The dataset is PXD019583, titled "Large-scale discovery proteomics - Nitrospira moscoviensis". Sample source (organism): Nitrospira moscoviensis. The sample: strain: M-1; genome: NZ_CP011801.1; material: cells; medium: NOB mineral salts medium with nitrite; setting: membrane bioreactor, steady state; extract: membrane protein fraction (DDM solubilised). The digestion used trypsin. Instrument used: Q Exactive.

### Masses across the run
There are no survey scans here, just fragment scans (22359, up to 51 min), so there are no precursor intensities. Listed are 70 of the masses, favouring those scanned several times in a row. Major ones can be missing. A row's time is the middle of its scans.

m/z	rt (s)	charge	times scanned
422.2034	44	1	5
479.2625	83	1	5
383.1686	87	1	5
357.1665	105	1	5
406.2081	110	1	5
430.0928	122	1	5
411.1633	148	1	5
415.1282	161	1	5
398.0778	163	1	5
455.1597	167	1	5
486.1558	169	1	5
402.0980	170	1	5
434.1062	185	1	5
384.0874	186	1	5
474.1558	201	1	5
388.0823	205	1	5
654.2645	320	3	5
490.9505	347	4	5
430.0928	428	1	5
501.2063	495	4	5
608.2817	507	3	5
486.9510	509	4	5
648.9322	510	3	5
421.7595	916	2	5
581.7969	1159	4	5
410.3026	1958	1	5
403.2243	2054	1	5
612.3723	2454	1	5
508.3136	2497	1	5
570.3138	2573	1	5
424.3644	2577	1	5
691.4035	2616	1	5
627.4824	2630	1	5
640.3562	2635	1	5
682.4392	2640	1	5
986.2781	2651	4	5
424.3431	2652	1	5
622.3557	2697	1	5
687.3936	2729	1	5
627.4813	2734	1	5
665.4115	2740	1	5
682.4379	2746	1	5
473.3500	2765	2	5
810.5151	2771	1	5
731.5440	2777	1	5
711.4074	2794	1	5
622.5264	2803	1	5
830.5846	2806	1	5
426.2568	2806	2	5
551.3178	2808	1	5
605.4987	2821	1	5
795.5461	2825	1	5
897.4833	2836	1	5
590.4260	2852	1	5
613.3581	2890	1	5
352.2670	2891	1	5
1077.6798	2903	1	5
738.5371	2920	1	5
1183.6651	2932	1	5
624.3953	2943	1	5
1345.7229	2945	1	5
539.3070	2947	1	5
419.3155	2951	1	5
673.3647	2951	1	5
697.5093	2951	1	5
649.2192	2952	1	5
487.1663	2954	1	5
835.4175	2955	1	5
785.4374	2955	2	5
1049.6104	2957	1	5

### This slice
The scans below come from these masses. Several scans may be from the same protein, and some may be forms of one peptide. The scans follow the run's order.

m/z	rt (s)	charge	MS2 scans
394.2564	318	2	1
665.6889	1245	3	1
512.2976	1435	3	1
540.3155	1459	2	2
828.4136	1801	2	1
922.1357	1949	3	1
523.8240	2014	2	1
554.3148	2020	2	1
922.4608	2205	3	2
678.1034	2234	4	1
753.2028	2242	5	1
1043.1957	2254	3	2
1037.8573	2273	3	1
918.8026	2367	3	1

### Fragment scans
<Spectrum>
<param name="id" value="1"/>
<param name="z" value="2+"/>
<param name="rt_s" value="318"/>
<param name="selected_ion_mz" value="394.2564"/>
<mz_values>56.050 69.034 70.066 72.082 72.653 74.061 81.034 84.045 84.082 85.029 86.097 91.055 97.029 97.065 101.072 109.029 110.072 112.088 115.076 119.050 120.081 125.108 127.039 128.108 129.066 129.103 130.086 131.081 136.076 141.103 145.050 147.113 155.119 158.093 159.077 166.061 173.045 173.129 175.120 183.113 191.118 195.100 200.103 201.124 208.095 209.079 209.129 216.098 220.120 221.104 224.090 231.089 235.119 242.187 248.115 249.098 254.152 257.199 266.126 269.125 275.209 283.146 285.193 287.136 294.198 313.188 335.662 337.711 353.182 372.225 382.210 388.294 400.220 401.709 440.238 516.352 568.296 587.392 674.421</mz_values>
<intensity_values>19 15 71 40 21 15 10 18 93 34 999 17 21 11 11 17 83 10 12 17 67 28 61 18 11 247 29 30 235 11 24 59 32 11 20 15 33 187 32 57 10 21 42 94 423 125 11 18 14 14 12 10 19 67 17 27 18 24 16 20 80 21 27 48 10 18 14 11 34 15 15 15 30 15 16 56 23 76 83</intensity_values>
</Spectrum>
Best hit: LSAGALKK - 99%
From: Putative dihem cytochrome c (NITMOv2_3642, A0A0K2GGR8)
Peak labels:
147.113  y1
275.209  y2
388.294  y3
516.352  y5
587.392  y6
294.198  y6^2
674.421  y7
337.711  y7^2
201.124  b2
400.220  b5
129.103  y1-H2O
130.086  y1-NH3
257.199  y2-H2O
183.113  b2-H2O
254.152  b3-H2O
382.210  b5-H2O
173.129  a2
372.225  a5
101.072  internal-AG-CO
129.066  internal-AG
131.081  internal-SA-CO
159.077  internal-SA
200.103  internal-AGA
216.098  internal-SAG
242.187  internal-LK
287.136  internal-SAGA
313.188  internal-AGAL
84.082  Imm-K-NH3
86.097  Imm-L/I

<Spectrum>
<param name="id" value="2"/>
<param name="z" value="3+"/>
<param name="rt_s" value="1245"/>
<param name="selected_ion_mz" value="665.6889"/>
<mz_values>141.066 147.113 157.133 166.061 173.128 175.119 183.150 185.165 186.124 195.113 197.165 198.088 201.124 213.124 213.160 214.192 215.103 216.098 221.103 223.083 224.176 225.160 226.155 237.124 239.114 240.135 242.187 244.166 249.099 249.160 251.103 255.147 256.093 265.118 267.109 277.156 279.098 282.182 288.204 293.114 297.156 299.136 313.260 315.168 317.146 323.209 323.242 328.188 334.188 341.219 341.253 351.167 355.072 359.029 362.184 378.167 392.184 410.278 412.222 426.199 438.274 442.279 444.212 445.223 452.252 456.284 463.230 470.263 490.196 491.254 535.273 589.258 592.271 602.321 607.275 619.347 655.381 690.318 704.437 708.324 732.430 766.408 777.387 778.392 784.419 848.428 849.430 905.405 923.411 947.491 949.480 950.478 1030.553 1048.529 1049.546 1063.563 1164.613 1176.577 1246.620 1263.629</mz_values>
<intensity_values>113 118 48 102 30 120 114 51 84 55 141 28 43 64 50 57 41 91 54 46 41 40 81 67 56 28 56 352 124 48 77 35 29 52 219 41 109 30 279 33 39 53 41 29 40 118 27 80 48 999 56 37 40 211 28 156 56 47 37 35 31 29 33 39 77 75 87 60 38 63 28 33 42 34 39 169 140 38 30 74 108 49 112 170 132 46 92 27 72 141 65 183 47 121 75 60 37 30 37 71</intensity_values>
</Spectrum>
Best hit: KIVDYLSQTYEGKEPPK - 99%
From: Putative dihem cytochrome c (NITMOv2_3642, A0A0K2GGR8)
Peak labels:
147.113  y1
244.166  y2
341.219  y3
470.263  y4
655.381  y6
328.188  y6^2
784.419  y7
947.491  y8
1048.529  y9
1176.577  y10
1263.629  y11
242.187  b2
341.253  b3
456.284  b4
619.347  b5
732.430  b6
226.155  y2-H2O
323.209  y3-H2O
452.252  y4-H2O
766.408  y7-H2O
1246.620  y11-NH3
224.176  b2-H2O
225.160  b2-NH3
323.242  b3-H2O
438.274  b4-H2O
602.321  b5-NH3
1030.553  b9-H2O
214.192  a2
313.260  a3
704.437  a6
297.156  internal-EGK-H2O
299.136  internal-SQT-H2O
315.168  internal-EGK
317.146  internal-SQT
378.167  internal-VDY
392.184  internal-DYL
412.222  internal-GKEP
444.212  internal-EGKE
491.254  internal-IVDY

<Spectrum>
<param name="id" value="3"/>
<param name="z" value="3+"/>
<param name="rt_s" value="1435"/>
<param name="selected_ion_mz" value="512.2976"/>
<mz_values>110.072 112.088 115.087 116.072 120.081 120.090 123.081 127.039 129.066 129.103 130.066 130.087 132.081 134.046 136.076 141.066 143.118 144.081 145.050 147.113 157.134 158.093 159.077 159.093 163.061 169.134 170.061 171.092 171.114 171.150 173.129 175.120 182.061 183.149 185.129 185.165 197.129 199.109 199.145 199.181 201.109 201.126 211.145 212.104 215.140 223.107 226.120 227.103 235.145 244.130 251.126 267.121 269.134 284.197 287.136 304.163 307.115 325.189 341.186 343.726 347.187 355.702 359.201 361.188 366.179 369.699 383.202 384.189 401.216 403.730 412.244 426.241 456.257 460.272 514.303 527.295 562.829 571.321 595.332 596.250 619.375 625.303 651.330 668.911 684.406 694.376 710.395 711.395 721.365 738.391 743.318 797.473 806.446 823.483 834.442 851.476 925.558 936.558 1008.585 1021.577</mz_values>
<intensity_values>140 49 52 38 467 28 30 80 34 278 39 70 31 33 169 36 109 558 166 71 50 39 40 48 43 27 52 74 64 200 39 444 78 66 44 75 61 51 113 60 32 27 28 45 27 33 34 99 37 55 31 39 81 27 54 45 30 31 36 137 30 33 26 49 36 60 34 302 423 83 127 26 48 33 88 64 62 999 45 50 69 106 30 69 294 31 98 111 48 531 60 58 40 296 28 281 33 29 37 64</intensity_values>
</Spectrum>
Best hit: LGERAPNLLGLPER - 99%
From: Putative dihem cytochrome c (NITMOv2_3642, A0A0K2GGR8)
Peak labels:
175.120  y1
304.163  y2
401.216  y3
201.109  y3^2
514.303  y4
571.321  y5
684.406  y6
1008.585  y9
711.395  y13^2
171.114  b2
456.257  b4
527.295  b5
738.391  b7
369.699  b7^2
851.476  b8
426.241  b8^2
1021.577  b10
158.093  y1-NH3
287.136  y2-NH3
383.202  y3-H2O
384.189  y3-NH3
721.365  b7-NH3
361.188  b7-NH3^2
834.442  b8-NH3
143.118  a2
710.395  a7
823.483  a8
183.149  internal-LP-CO
199.109  internal-PE-CO
211.145  internal-LP
212.104  internal-PN
227.103  internal-PE
284.197  internal-LLG
325.189  internal-PNL
112.088  Imm-R-NH3

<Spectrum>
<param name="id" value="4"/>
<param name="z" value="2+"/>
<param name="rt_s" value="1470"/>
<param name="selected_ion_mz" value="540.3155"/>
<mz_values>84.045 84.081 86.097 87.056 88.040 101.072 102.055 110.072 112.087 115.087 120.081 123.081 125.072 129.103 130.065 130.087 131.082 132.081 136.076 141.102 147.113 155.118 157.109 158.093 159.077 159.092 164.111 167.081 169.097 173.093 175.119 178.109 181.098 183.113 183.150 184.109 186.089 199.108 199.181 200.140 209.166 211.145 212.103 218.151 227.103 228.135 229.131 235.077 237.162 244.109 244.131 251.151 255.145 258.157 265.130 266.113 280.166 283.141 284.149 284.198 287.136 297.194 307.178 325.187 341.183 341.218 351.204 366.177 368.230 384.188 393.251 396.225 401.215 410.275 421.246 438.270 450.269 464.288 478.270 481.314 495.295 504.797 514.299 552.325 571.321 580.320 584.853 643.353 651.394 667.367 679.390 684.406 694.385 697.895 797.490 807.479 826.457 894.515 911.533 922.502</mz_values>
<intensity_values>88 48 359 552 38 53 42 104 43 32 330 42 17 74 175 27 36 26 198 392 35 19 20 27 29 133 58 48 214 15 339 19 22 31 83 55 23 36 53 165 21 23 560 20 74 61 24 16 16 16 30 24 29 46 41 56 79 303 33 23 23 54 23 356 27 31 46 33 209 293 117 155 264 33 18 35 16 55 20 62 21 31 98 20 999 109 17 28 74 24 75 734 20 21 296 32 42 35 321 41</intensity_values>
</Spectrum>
Compared with scan 3, this peptide measures about 455.25 Da lighter. The peaks in common include that scan's y1, y3, y4, y5 and y6. Moved by the same mass: that scan's b7 to 283.141 (b3 here), b8 to 396.225 (b4 here).
Best hit: APNLLGLPER - 99%
From: Putative dihem cytochrome c (NITMOv2_3642, A0A0K2GGR8)
Peak labels:
175.119  y1
401.215  y3
514.299  y4
571.321  y5
684.406  y6
797.490  y7
911.533  y8
504.797  y9^2
169.097  b2
283.141  b3
396.225  b4
157.109  y1-H2O
158.093  y1-NH3
287.136  y2-NH3
384.188  y3-NH3
894.515  y8-NH3
265.130  b3-H2O
266.113  b3-NH3
141.102  a2
255.145  a3
368.230  a4
183.150  internal-LP-CO
184.109  internal-PN-CO
199.108  internal-PE-CO
200.140  internal-NL-CO
211.145  internal-LP
212.103  internal-PN
227.103  internal-PE
228.135  internal-NL
284.198  internal-LLG
325.187  internal-PNL
341.218  internal-NLL
438.270  internal-PNLL
495.295  internal-PNLLG
84.045  Imm-E-H2O
86.097  Imm-L/I
87.056  Imm-N
102.055  Imm-E
112.087  Imm-R-NH3

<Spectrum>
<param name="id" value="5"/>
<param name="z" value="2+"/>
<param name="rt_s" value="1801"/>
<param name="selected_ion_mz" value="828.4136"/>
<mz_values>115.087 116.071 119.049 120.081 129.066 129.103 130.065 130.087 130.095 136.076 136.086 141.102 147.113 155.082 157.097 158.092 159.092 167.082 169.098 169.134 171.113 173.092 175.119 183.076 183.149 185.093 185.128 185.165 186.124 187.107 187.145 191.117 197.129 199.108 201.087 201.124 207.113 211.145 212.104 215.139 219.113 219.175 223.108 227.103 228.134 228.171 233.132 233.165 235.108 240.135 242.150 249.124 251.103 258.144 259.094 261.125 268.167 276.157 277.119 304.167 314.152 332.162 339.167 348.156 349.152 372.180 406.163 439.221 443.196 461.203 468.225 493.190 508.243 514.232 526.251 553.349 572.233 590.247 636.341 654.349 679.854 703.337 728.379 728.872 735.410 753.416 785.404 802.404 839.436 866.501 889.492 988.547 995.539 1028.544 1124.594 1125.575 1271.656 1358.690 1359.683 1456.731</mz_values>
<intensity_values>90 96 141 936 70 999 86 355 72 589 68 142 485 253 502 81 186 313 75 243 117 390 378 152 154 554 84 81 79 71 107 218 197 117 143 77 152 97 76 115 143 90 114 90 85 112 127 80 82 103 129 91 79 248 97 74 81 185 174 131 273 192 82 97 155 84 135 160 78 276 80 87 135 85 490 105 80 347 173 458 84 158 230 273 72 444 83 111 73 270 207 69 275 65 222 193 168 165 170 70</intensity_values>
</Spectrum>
Best hit: EAPSFEEIVKSYEK - 99%
From: Putative dihem cytochrome c (NITMOv2_3642, A0A0K2GGR8)
Peak labels:
147.113  y1
276.157  y2
439.221  y3
526.251  y4
654.349  y5
753.416  y6
866.501  y7
995.539  y8
1124.594  y9
1271.656  y10
636.341  y10^2
1358.690  y11
679.854  y11^2
728.379  y12^2
201.087  b2
129.103  y1-H2O
130.087  y1-NH3
258.144  y2-H2O
508.243  y4-H2O
735.410  y6-H2O
183.076  b2-H2O
514.232  b5-H2O
173.092  a2
314.152  internal-PSF-H2O
332.162  internal-PSF
372.180  internal-EEI
406.163  internal-FEE
461.203  internal-PSFE
590.247  internal-PSFEE
703.337  internal-PSFEEI
120.081  Imm-F
136.076  Imm-Y
1359.683  y11 iso1

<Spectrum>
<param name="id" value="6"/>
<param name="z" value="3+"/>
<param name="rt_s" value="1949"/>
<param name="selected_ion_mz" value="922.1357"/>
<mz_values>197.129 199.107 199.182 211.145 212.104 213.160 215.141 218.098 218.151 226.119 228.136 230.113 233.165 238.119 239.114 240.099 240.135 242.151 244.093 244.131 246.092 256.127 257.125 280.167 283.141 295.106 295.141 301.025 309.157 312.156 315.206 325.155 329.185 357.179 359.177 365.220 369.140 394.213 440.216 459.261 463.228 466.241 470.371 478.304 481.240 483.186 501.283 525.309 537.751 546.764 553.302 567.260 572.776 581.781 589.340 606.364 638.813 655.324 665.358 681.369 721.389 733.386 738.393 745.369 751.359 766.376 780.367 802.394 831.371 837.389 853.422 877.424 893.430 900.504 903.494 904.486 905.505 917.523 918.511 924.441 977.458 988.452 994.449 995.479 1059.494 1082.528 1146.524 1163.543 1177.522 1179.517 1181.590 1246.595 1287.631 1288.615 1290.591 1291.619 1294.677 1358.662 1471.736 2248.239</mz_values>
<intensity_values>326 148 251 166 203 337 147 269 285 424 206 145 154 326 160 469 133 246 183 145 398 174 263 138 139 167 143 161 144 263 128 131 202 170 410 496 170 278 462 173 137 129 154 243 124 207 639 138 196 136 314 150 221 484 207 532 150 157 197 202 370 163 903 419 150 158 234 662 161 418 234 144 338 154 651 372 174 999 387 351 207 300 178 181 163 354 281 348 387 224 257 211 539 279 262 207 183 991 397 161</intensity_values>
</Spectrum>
Best hit: QQEDKPAGPASALLAD(-18.01)GSEPVDQIFAK - 30%; QQEDKPAGPASALLADGSE(-18.01)PVDQIFAK - 5%; another sequence or form - 65%
Localization is not certain.
From: Putative dihem cytochrome c (NITMOv2_3642, A0A0K2GGR8), if the peptide is right
Peak labels, assuming the first:
218.151  y2
365.220  y3
478.304  y4
606.364  y5
721.389  y6
459.261  y8^2
1287.631  y12
1358.662  y13
1471.736  y14
257.125  b2
924.441  b19^2
589.340  y5-NH3
239.114  b2-H2O
240.099  b2-NH3
369.140  b3-NH3
483.186  b4-H2O
1163.543  b12-NH3
581.781  b12-H2O^2
638.813  b13-NH3^2
212.104  internal-ASA-H2O
226.119  internal-PAG
230.113  internal-ASA
312.156  internal-PVD
357.179  internal-DQI
394.213  internal-PAGPA
440.216  internal-PVDQ
481.240  internal-PAGPAS
553.302  internal-PVDQI

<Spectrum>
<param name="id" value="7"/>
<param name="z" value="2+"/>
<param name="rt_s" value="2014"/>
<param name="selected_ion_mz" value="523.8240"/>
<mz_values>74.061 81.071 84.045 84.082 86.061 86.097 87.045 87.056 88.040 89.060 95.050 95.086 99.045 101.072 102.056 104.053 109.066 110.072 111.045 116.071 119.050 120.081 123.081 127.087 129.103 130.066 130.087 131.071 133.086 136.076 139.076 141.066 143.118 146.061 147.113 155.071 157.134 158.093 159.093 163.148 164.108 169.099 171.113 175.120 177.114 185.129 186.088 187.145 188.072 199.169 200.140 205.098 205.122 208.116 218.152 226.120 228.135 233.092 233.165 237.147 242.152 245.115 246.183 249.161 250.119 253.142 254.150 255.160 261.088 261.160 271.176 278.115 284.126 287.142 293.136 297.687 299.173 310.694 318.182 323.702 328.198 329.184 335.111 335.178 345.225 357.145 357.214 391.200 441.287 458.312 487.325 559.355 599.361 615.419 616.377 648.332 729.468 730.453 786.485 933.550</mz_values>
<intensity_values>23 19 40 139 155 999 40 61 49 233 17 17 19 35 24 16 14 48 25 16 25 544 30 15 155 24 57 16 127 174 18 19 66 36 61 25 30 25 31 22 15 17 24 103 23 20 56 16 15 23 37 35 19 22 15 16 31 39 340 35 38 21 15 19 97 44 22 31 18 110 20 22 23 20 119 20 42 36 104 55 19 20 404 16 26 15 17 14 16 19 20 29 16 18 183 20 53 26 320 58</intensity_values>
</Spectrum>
Best hit: IIFGGIGKNK - 35%; another sequence or form - 65%
From: Putative dihem cytochrome c (NITMOv2_3642, A0A0K2GGR8), if the peptide is right
Peak labels:
147.113  y1
261.160  y2
559.355  y5
616.377  y6
933.550  y9
786.485  b8
129.103  y1-H2O
130.087  y1-NH3
228.135  internal-GGI
318.182  internal-IFG
84.082  Imm-K-NH3
86.097  Imm-L/I
87.056  Imm-N
120.081  Imm-F

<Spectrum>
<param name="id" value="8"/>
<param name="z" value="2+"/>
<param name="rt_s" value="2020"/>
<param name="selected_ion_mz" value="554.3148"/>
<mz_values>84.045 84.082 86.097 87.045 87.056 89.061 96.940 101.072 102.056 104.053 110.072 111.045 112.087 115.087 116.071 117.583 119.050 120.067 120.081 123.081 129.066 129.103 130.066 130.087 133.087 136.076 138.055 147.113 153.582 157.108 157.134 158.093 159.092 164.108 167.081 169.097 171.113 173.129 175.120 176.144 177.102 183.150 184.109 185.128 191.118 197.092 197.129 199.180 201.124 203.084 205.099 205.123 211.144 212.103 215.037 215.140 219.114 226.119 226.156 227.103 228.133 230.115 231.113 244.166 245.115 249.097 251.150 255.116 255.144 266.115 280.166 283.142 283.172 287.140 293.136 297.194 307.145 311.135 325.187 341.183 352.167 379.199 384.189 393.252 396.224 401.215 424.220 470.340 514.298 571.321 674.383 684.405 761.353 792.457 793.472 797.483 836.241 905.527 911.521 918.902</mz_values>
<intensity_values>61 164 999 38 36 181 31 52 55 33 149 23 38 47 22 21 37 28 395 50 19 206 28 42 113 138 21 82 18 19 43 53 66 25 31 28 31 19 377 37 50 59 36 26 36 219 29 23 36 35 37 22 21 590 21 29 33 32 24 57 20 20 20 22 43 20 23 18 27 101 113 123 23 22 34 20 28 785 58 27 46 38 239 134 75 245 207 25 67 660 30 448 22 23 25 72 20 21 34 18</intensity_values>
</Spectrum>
Relative to scan 4, the neutral mass is about 28.00 Da heavier. The peaks in common include that scan's y1, y3, y4, y5, y6 and y7. Moved by the same mass: that scan's b2 to 197.092, b3 to 311.135, b4 to 424.220.
Best hit: (+27.99)-APNLLGLPER - 90%
From: Putative dihem cytochrome c (NITMOv2_3642, A0A0K2GGR8)
Peak labels:
175.120  y1
401.215  y3
514.298  y4
571.321  y5
684.405  y6
797.483  y7
197.092  b2
311.135  b3
424.220  b4
157.108  y1-H2O
158.093  y1-NH3
384.189  y3-NH3
169.097  a2
283.142  a3
396.224  a4
171.113  internal-LG
183.150  internal-LP-CO
184.109  internal-PN-CO
211.144  internal-LP
212.103  internal-PN
227.103  internal-PE
228.133  internal-NL
325.187  internal-PNL
84.045  Imm-E-H2O
86.097  Imm-L/I
87.056  Imm-N
102.056  Imm-E
112.087  Imm-R-NH3

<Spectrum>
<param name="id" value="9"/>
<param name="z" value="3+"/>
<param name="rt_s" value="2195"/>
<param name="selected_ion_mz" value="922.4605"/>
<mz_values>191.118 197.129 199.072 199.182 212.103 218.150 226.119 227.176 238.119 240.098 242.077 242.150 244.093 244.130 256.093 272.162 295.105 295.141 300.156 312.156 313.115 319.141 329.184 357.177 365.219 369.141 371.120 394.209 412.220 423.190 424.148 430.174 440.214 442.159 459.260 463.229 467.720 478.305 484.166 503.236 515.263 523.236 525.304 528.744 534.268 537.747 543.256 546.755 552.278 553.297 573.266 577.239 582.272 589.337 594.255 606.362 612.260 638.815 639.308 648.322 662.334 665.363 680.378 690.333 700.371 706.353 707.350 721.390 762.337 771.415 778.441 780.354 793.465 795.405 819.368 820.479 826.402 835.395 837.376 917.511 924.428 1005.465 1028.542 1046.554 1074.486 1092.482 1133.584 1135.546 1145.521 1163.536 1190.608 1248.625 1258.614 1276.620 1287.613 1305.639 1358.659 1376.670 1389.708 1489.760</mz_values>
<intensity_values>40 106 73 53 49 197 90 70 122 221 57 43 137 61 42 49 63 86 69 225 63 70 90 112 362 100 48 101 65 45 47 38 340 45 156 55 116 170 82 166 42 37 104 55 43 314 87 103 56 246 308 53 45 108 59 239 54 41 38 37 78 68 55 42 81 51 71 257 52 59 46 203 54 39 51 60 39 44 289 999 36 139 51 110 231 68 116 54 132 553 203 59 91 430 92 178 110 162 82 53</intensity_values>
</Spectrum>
Best hit: (-17.03)-QQEDKPAGPASALLADGSEPVDQIFAK - 99%
From: Putative dihem cytochrome c (NITMOv2_3642, A0A0K2GGR8)
Peak labels:
218.150  y2
365.219  y3
478.305  y4
606.362  y5
721.390  y6
917.511  y8
459.260  y8^2
1046.554  y9
1133.584  y10
1190.608  y11
1305.639  y12
1376.670  y13
1489.760  y14
240.098  b2
369.141  b3
484.166  b4
612.260  b5
780.354  b7
837.376  b8
467.720  b9^2
1005.465  b10
503.236  b10^2
546.755  b11^2
1163.536  b12
582.272  b12^2
1276.620  b13
638.815  b13^2
1389.708  b14
589.337  y5-NH3
1028.542  y9-H2O
515.263  y9-NH3^2
1287.613  y12-H2O
1358.659  y13-H2O
594.255  b5-H2O
762.337  b7-H2O
819.368  b8-H2O
1074.486  b11-H2O
537.747  b11-H2O^2
1145.521  b12-H2O
573.266  b12-H2O^2
1258.614  b13-H2O
212.103  a2
1135.546  a12
1248.625  a13
197.129  internal-PV
199.182  internal-LL-CO
226.119  internal-PAG
227.176  internal-LL
242.150  internal-QI
244.093  internal-DQ
244.130  internal-DK
272.162  internal-SAL
300.156  internal-LAD
312.156  internal-PVD
357.177  internal-DQI
394.209  internal-PAGPA
412.220  internal-DKPA
440.214  internal-PVDQ
553.297  internal-PVDQI
700.371  internal-PVDQIF

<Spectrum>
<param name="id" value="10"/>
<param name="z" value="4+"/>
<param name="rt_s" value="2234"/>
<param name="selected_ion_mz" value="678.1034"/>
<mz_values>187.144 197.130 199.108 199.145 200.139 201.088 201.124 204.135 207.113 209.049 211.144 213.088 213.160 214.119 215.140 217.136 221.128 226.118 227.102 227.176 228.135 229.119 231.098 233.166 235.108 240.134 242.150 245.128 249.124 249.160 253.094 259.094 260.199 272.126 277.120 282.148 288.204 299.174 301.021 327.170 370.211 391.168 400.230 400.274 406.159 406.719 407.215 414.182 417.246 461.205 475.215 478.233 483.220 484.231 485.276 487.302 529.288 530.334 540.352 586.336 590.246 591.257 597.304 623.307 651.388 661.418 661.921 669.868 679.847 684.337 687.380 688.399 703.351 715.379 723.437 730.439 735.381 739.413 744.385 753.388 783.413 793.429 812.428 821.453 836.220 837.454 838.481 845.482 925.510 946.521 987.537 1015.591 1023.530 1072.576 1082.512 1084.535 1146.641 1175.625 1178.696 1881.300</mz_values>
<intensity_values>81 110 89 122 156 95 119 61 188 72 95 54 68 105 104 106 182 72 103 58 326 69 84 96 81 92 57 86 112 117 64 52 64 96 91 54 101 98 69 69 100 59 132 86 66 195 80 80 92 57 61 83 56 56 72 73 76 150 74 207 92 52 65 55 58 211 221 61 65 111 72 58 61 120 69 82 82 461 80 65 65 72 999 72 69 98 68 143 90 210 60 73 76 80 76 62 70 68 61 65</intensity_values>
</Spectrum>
Best hit: EAPSFEEIVKSYEKFIPEADRPK - 90%
From: Putative dihem cytochrome c (NITMOv2_3642, A0A0K2GGR8)
Peak labels:
400.274  y3
586.336  y5
715.379  y6
812.428  y7
406.719  y7^2
925.510  y8
1072.576  y9
201.088  b2

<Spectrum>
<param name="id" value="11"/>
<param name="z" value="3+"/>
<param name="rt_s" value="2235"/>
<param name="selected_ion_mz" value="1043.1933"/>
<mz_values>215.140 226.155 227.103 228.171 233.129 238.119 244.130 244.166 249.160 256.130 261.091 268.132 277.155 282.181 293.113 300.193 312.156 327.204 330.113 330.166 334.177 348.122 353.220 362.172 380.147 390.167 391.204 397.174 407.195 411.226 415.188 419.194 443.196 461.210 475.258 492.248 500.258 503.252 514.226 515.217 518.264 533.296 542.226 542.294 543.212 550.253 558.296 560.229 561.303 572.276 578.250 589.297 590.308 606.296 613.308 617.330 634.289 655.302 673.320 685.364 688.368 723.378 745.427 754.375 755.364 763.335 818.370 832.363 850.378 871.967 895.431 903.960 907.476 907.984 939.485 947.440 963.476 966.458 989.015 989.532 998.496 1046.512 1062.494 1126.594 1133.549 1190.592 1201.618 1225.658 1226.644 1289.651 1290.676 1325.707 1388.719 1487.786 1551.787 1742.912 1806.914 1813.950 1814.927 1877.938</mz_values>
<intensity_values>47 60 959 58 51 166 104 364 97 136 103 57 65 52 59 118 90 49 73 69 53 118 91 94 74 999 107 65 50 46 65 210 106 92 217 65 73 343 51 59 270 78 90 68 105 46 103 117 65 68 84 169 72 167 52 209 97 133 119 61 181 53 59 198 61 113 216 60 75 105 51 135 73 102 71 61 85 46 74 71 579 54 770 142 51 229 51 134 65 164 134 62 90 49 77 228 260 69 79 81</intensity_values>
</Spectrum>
Best hit: STPEYIMESIVAPSAYVVKPFPDNTM(+15.99)PK - 90%
From: Putative dihem cytochrome c (NITMOv2_3642, A0A0K2GGR8)
Peak labels:
244.166  y2
391.204  y3
492.248  y4
606.296  y5
818.370  y7
1062.494  y9
1190.592  y10
1289.651  y11
1388.719  y12
1551.787  y13
1806.914  y16
903.960  y16^2
1877.938  y17
939.485  y17^2
989.015  y18^2
415.188  b4
578.250  b5
226.155  y2-H2O
327.204  y3-CH4SO
238.119  y4-NH3^2
542.294  y5-CH4SO
754.375  y7-CH4SO
947.440  y8-H2O
998.496  y9-CH4SO
1126.594  y10-CH4SO
1225.658  y11-CH4SO
1487.786  y13-CH4SO
1742.912  y16-CH4SO
871.967  y16-CH4SO^2
895.431  y16-NH3^2
1813.950  y17-CH4SO
907.476  y17-CH4SO^2
268.132  b3-H2O
397.174  b4-H2O
560.229  b5-H2O
673.320  b6-H2O
550.253  a5
256.130  internal-APS
282.181  internal-SIV-H2O
300.193  internal-SIV
312.156  internal-ESI-H2O
330.113  internal-MES-H2O
330.166  internal-ESI
334.177  internal-AYV
348.122  internal-MES
390.167  internal-PEY
419.194  internal-PSAY
461.210  internal-IMES
503.252  internal-PEYI
518.264  internal-PSAYV
617.330  internal-PSAYVV
634.289  internal-PEYIM
763.335  internal-PEYIME
907.984  y17-CH4SO^2 iso1

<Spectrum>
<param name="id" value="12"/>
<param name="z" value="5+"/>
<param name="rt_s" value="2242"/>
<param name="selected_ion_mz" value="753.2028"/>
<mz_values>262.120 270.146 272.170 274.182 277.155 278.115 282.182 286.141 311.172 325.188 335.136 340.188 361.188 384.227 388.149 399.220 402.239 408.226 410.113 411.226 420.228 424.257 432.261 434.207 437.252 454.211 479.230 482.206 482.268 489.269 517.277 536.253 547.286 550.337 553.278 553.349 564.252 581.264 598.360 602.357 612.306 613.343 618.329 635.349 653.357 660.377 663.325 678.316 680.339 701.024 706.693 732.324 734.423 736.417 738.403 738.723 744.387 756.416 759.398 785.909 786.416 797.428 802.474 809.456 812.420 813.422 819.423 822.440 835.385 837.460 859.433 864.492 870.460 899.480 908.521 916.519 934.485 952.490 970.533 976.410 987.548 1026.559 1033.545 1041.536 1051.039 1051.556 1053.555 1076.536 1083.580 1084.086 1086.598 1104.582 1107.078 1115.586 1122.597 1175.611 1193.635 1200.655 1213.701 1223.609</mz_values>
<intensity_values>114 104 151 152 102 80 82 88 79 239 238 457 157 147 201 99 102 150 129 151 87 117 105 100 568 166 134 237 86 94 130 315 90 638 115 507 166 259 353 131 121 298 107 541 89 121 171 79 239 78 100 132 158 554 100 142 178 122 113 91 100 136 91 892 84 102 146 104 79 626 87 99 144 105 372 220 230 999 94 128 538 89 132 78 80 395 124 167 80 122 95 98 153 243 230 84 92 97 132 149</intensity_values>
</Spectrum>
Best hit: GTNDKESPM(+15.99)PAIHKPPISLSLPELAAVDTWLYVR - 90%
From: Putative dihem cytochrome c (NITMOv2_3642, A0A0K2GGR8)
Peak labels:
437.252  y3
550.337  y4
736.417  y5
837.460  y6
952.490  y7
1051.556  y8
1122.597  y9
1193.635  y10
388.149  b4
732.324  b7
976.410  b9
1115.586  b21^2
819.423  b23^3
420.228  y3-NH3
934.485  y7-H2O
1033.545  y8-H2O
517.277  y8-H2O^2
1104.582  y9-H2O
1107.078  b21-NH3^2
282.182  internal-PAI
286.141  internal-AVD
340.188  internal-LPE
411.226  internal-PELA
663.325  internal-PM(+15.99)PAIH

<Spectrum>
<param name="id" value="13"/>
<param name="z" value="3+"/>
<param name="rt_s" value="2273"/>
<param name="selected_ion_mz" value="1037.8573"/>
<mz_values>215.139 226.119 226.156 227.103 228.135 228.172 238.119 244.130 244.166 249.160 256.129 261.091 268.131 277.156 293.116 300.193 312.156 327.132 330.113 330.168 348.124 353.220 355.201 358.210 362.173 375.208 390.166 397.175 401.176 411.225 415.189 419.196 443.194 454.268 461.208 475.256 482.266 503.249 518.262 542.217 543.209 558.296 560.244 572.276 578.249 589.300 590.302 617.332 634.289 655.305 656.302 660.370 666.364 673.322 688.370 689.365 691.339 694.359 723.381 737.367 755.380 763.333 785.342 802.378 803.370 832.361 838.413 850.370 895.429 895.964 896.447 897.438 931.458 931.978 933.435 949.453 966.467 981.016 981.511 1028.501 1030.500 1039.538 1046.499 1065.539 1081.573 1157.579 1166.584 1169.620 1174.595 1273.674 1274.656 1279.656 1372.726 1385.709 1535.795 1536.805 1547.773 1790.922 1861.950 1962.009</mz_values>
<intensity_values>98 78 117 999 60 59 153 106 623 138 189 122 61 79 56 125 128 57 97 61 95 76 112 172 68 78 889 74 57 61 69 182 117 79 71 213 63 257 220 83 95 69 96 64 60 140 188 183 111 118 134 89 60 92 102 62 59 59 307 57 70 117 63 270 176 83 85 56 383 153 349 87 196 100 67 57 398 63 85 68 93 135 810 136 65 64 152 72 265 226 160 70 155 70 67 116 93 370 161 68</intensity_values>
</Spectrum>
Relative to scan 11, the neutral mass is about 16.01 Da lighter. Recurring here: that scan's b4, b5 and y2. Moved by the same mass: scan 11's y5 to 590.302, y7 to 802.378, y9 to 1046.499, y10 to 1174.595, y12 to 1372.726.
Best hit: STPEYIMESIVAPSAYVVKPFPDNTMPK - 99%
From: Putative dihem cytochrome c (NITMOv2_3642, A0A0K2GGR8)
Peak labels:
244.166  y2
375.208  y3
590.302  y5
802.378  y7
949.453  y8
1046.499  y9
1174.595  y10
1273.674  y11
1372.726  y12
1535.795  y13
1790.922  y16
895.964  y16^2
1861.950  y17
981.016  y18^2
415.189  b4
578.249  b5
691.339  b6
226.156  y2-H2O
785.342  y7-NH3
1028.501  y9-H2O
1157.579  y10-NH3
268.131  b3-H2O
397.175  b4-H2O
560.244  b5-H2O
673.322  b6-H2O
238.119  internal-APS-H2O
256.129  internal-APS
300.193  internal-SIV
312.156  internal-ESI-H2O
327.132  internal-PDN
330.113  internal-MES-H2O
330.168  internal-ESI
348.124  internal-MES
355.201  internal-VAPS
390.166  internal-PEY
419.196  internal-PSAY
461.208  internal-IMES
503.249  internal-PEYI
518.262  internal-PSAYV
617.332  internal-PSAYVV
634.289  internal-PEYIM
763.333  internal-PEYIME
981.511  y18^2 iso1
1536.805  y13 iso1

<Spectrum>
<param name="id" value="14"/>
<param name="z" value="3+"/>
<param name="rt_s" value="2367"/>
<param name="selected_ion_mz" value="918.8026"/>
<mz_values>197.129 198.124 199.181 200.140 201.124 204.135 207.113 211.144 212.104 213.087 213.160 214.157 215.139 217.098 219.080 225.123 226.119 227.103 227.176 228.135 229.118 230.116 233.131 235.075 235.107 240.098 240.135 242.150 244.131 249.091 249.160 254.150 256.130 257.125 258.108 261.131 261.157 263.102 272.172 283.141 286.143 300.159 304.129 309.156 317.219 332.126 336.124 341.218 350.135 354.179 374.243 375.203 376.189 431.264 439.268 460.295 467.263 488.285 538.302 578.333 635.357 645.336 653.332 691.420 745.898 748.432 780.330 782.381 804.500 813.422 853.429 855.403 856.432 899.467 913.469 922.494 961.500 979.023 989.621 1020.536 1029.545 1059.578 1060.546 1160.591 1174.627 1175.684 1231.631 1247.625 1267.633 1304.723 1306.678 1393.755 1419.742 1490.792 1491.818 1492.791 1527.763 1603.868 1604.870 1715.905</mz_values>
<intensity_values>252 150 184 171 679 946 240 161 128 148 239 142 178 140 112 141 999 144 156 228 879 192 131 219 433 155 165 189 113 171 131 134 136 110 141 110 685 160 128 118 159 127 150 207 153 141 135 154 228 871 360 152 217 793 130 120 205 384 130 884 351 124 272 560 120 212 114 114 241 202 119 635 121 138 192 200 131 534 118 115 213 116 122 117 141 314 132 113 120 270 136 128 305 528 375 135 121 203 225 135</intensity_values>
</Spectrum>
Best hit: LDFSSM(+15.99)TPQQLADEGEK(+57.02)IIFGGIGK - 35%; another sequence or form - 65%
From: Putative dihem cytochrome c (NITMOv2_3642, A0A0K2GGR8), if the peptide is right
Peak labels:
204.135  y2
317.219  y3
374.243  y4
431.264  y5
578.333  y6
691.420  y7
804.500  y8
989.621  y9
1175.684  y11
1304.723  y12
1419.742  y13
1490.792  y14
745.898  y14^2
1603.868  y15
979.023  y18^2
1029.545  y19^2
229.118  b2
376.189  b3
1020.536  y19-H2O^2
780.330  b7-H2O
1267.633  b23-NH3^2
201.124  a2
228.135  internal-GGI
300.159  internal-LAD
332.126  internal-DFS-H2O
336.124  internal-SM(+15.99)T
350.135  internal-DFS
354.179  internal-PQQ
375.203  internal-IFGG
467.263  internal-PQQL
538.302  internal-PQQLA
653.332  internal-PQQLAD
1604.870  y15 iso1

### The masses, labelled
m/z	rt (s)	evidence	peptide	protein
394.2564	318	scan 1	LSAGALKK	Putative dihem cytochrome c (A0A0K2GGR8)
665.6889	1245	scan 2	KIVDYLSQTYEGKEPPK	Putative dihem cytochrome c (A0A0K2GGR8)
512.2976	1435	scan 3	LGERAPNLLGLPER	Putative dihem cytochrome c (A0A0K2GGR8)
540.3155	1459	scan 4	APNLLGLPER	Putative dihem cytochrome c (A0A0K2GGR8)
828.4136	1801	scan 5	EAPSFEEIVKSYEK	Putative dihem cytochrome c (A0A0K2GGR8)
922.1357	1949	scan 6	QQEDKPAGPASALLAD(-18.01)GSEPVDQIFAK (only a guess)	Putative dihem cytochrome c (A0A0K2GGR8), if the peptide is right
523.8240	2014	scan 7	IIFGGIGKNK (only a guess)	Putative dihem cytochrome c (A0A0K2GGR8), if the peptide is right
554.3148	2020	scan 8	(+27.99)-APNLLGLPER	Putative dihem cytochrome c (A0A0K2GGR8)
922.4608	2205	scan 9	(-17.03)-QQEDKPAGPASALLADGSEPVDQIFAK	Putative dihem cytochrome c (A0A0K2GGR8)
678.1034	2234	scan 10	EAPSFEEIVKSYEKFIPEADRPK	Putative dihem cytochrome c (A0A0K2GGR8)
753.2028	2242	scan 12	GTNDKESPM(+15.99)PAIHKPPISLSLPELAAVDTWLYVR	Putative dihem cytochrome c (A0A0K2GGR8)
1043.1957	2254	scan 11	STPEYIMESIVAPSAYVVKPFPDNTM(+15.99)PK	Putative dihem cytochrome c (A0A0K2GGR8)
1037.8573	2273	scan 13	STPEYIMESIVAPSAYVVKPFPDNTMPK	Putative dihem cytochrome c (A0A0K2GGR8)
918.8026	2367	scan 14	LDFSSM(+15.99)TPQQLADEGEK(+57.02)IIFGGIGK (only a guess)	Putative dihem cytochrome c (A0A0K2GGR8), if the peptide is right

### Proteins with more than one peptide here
- Scans 1, 2, 3, 4, 5, 8, 9, 10, 11, 12 and 13: 9 peptides of Putative dihem cytochrome c (NITMOv2_3642, A0A0K2GGR8). These scans cover residues 177-190, 249-282, 286-335, 379-406 and 412-435 of its 437 residues. Scans 6, 7 and 14 may belong here too.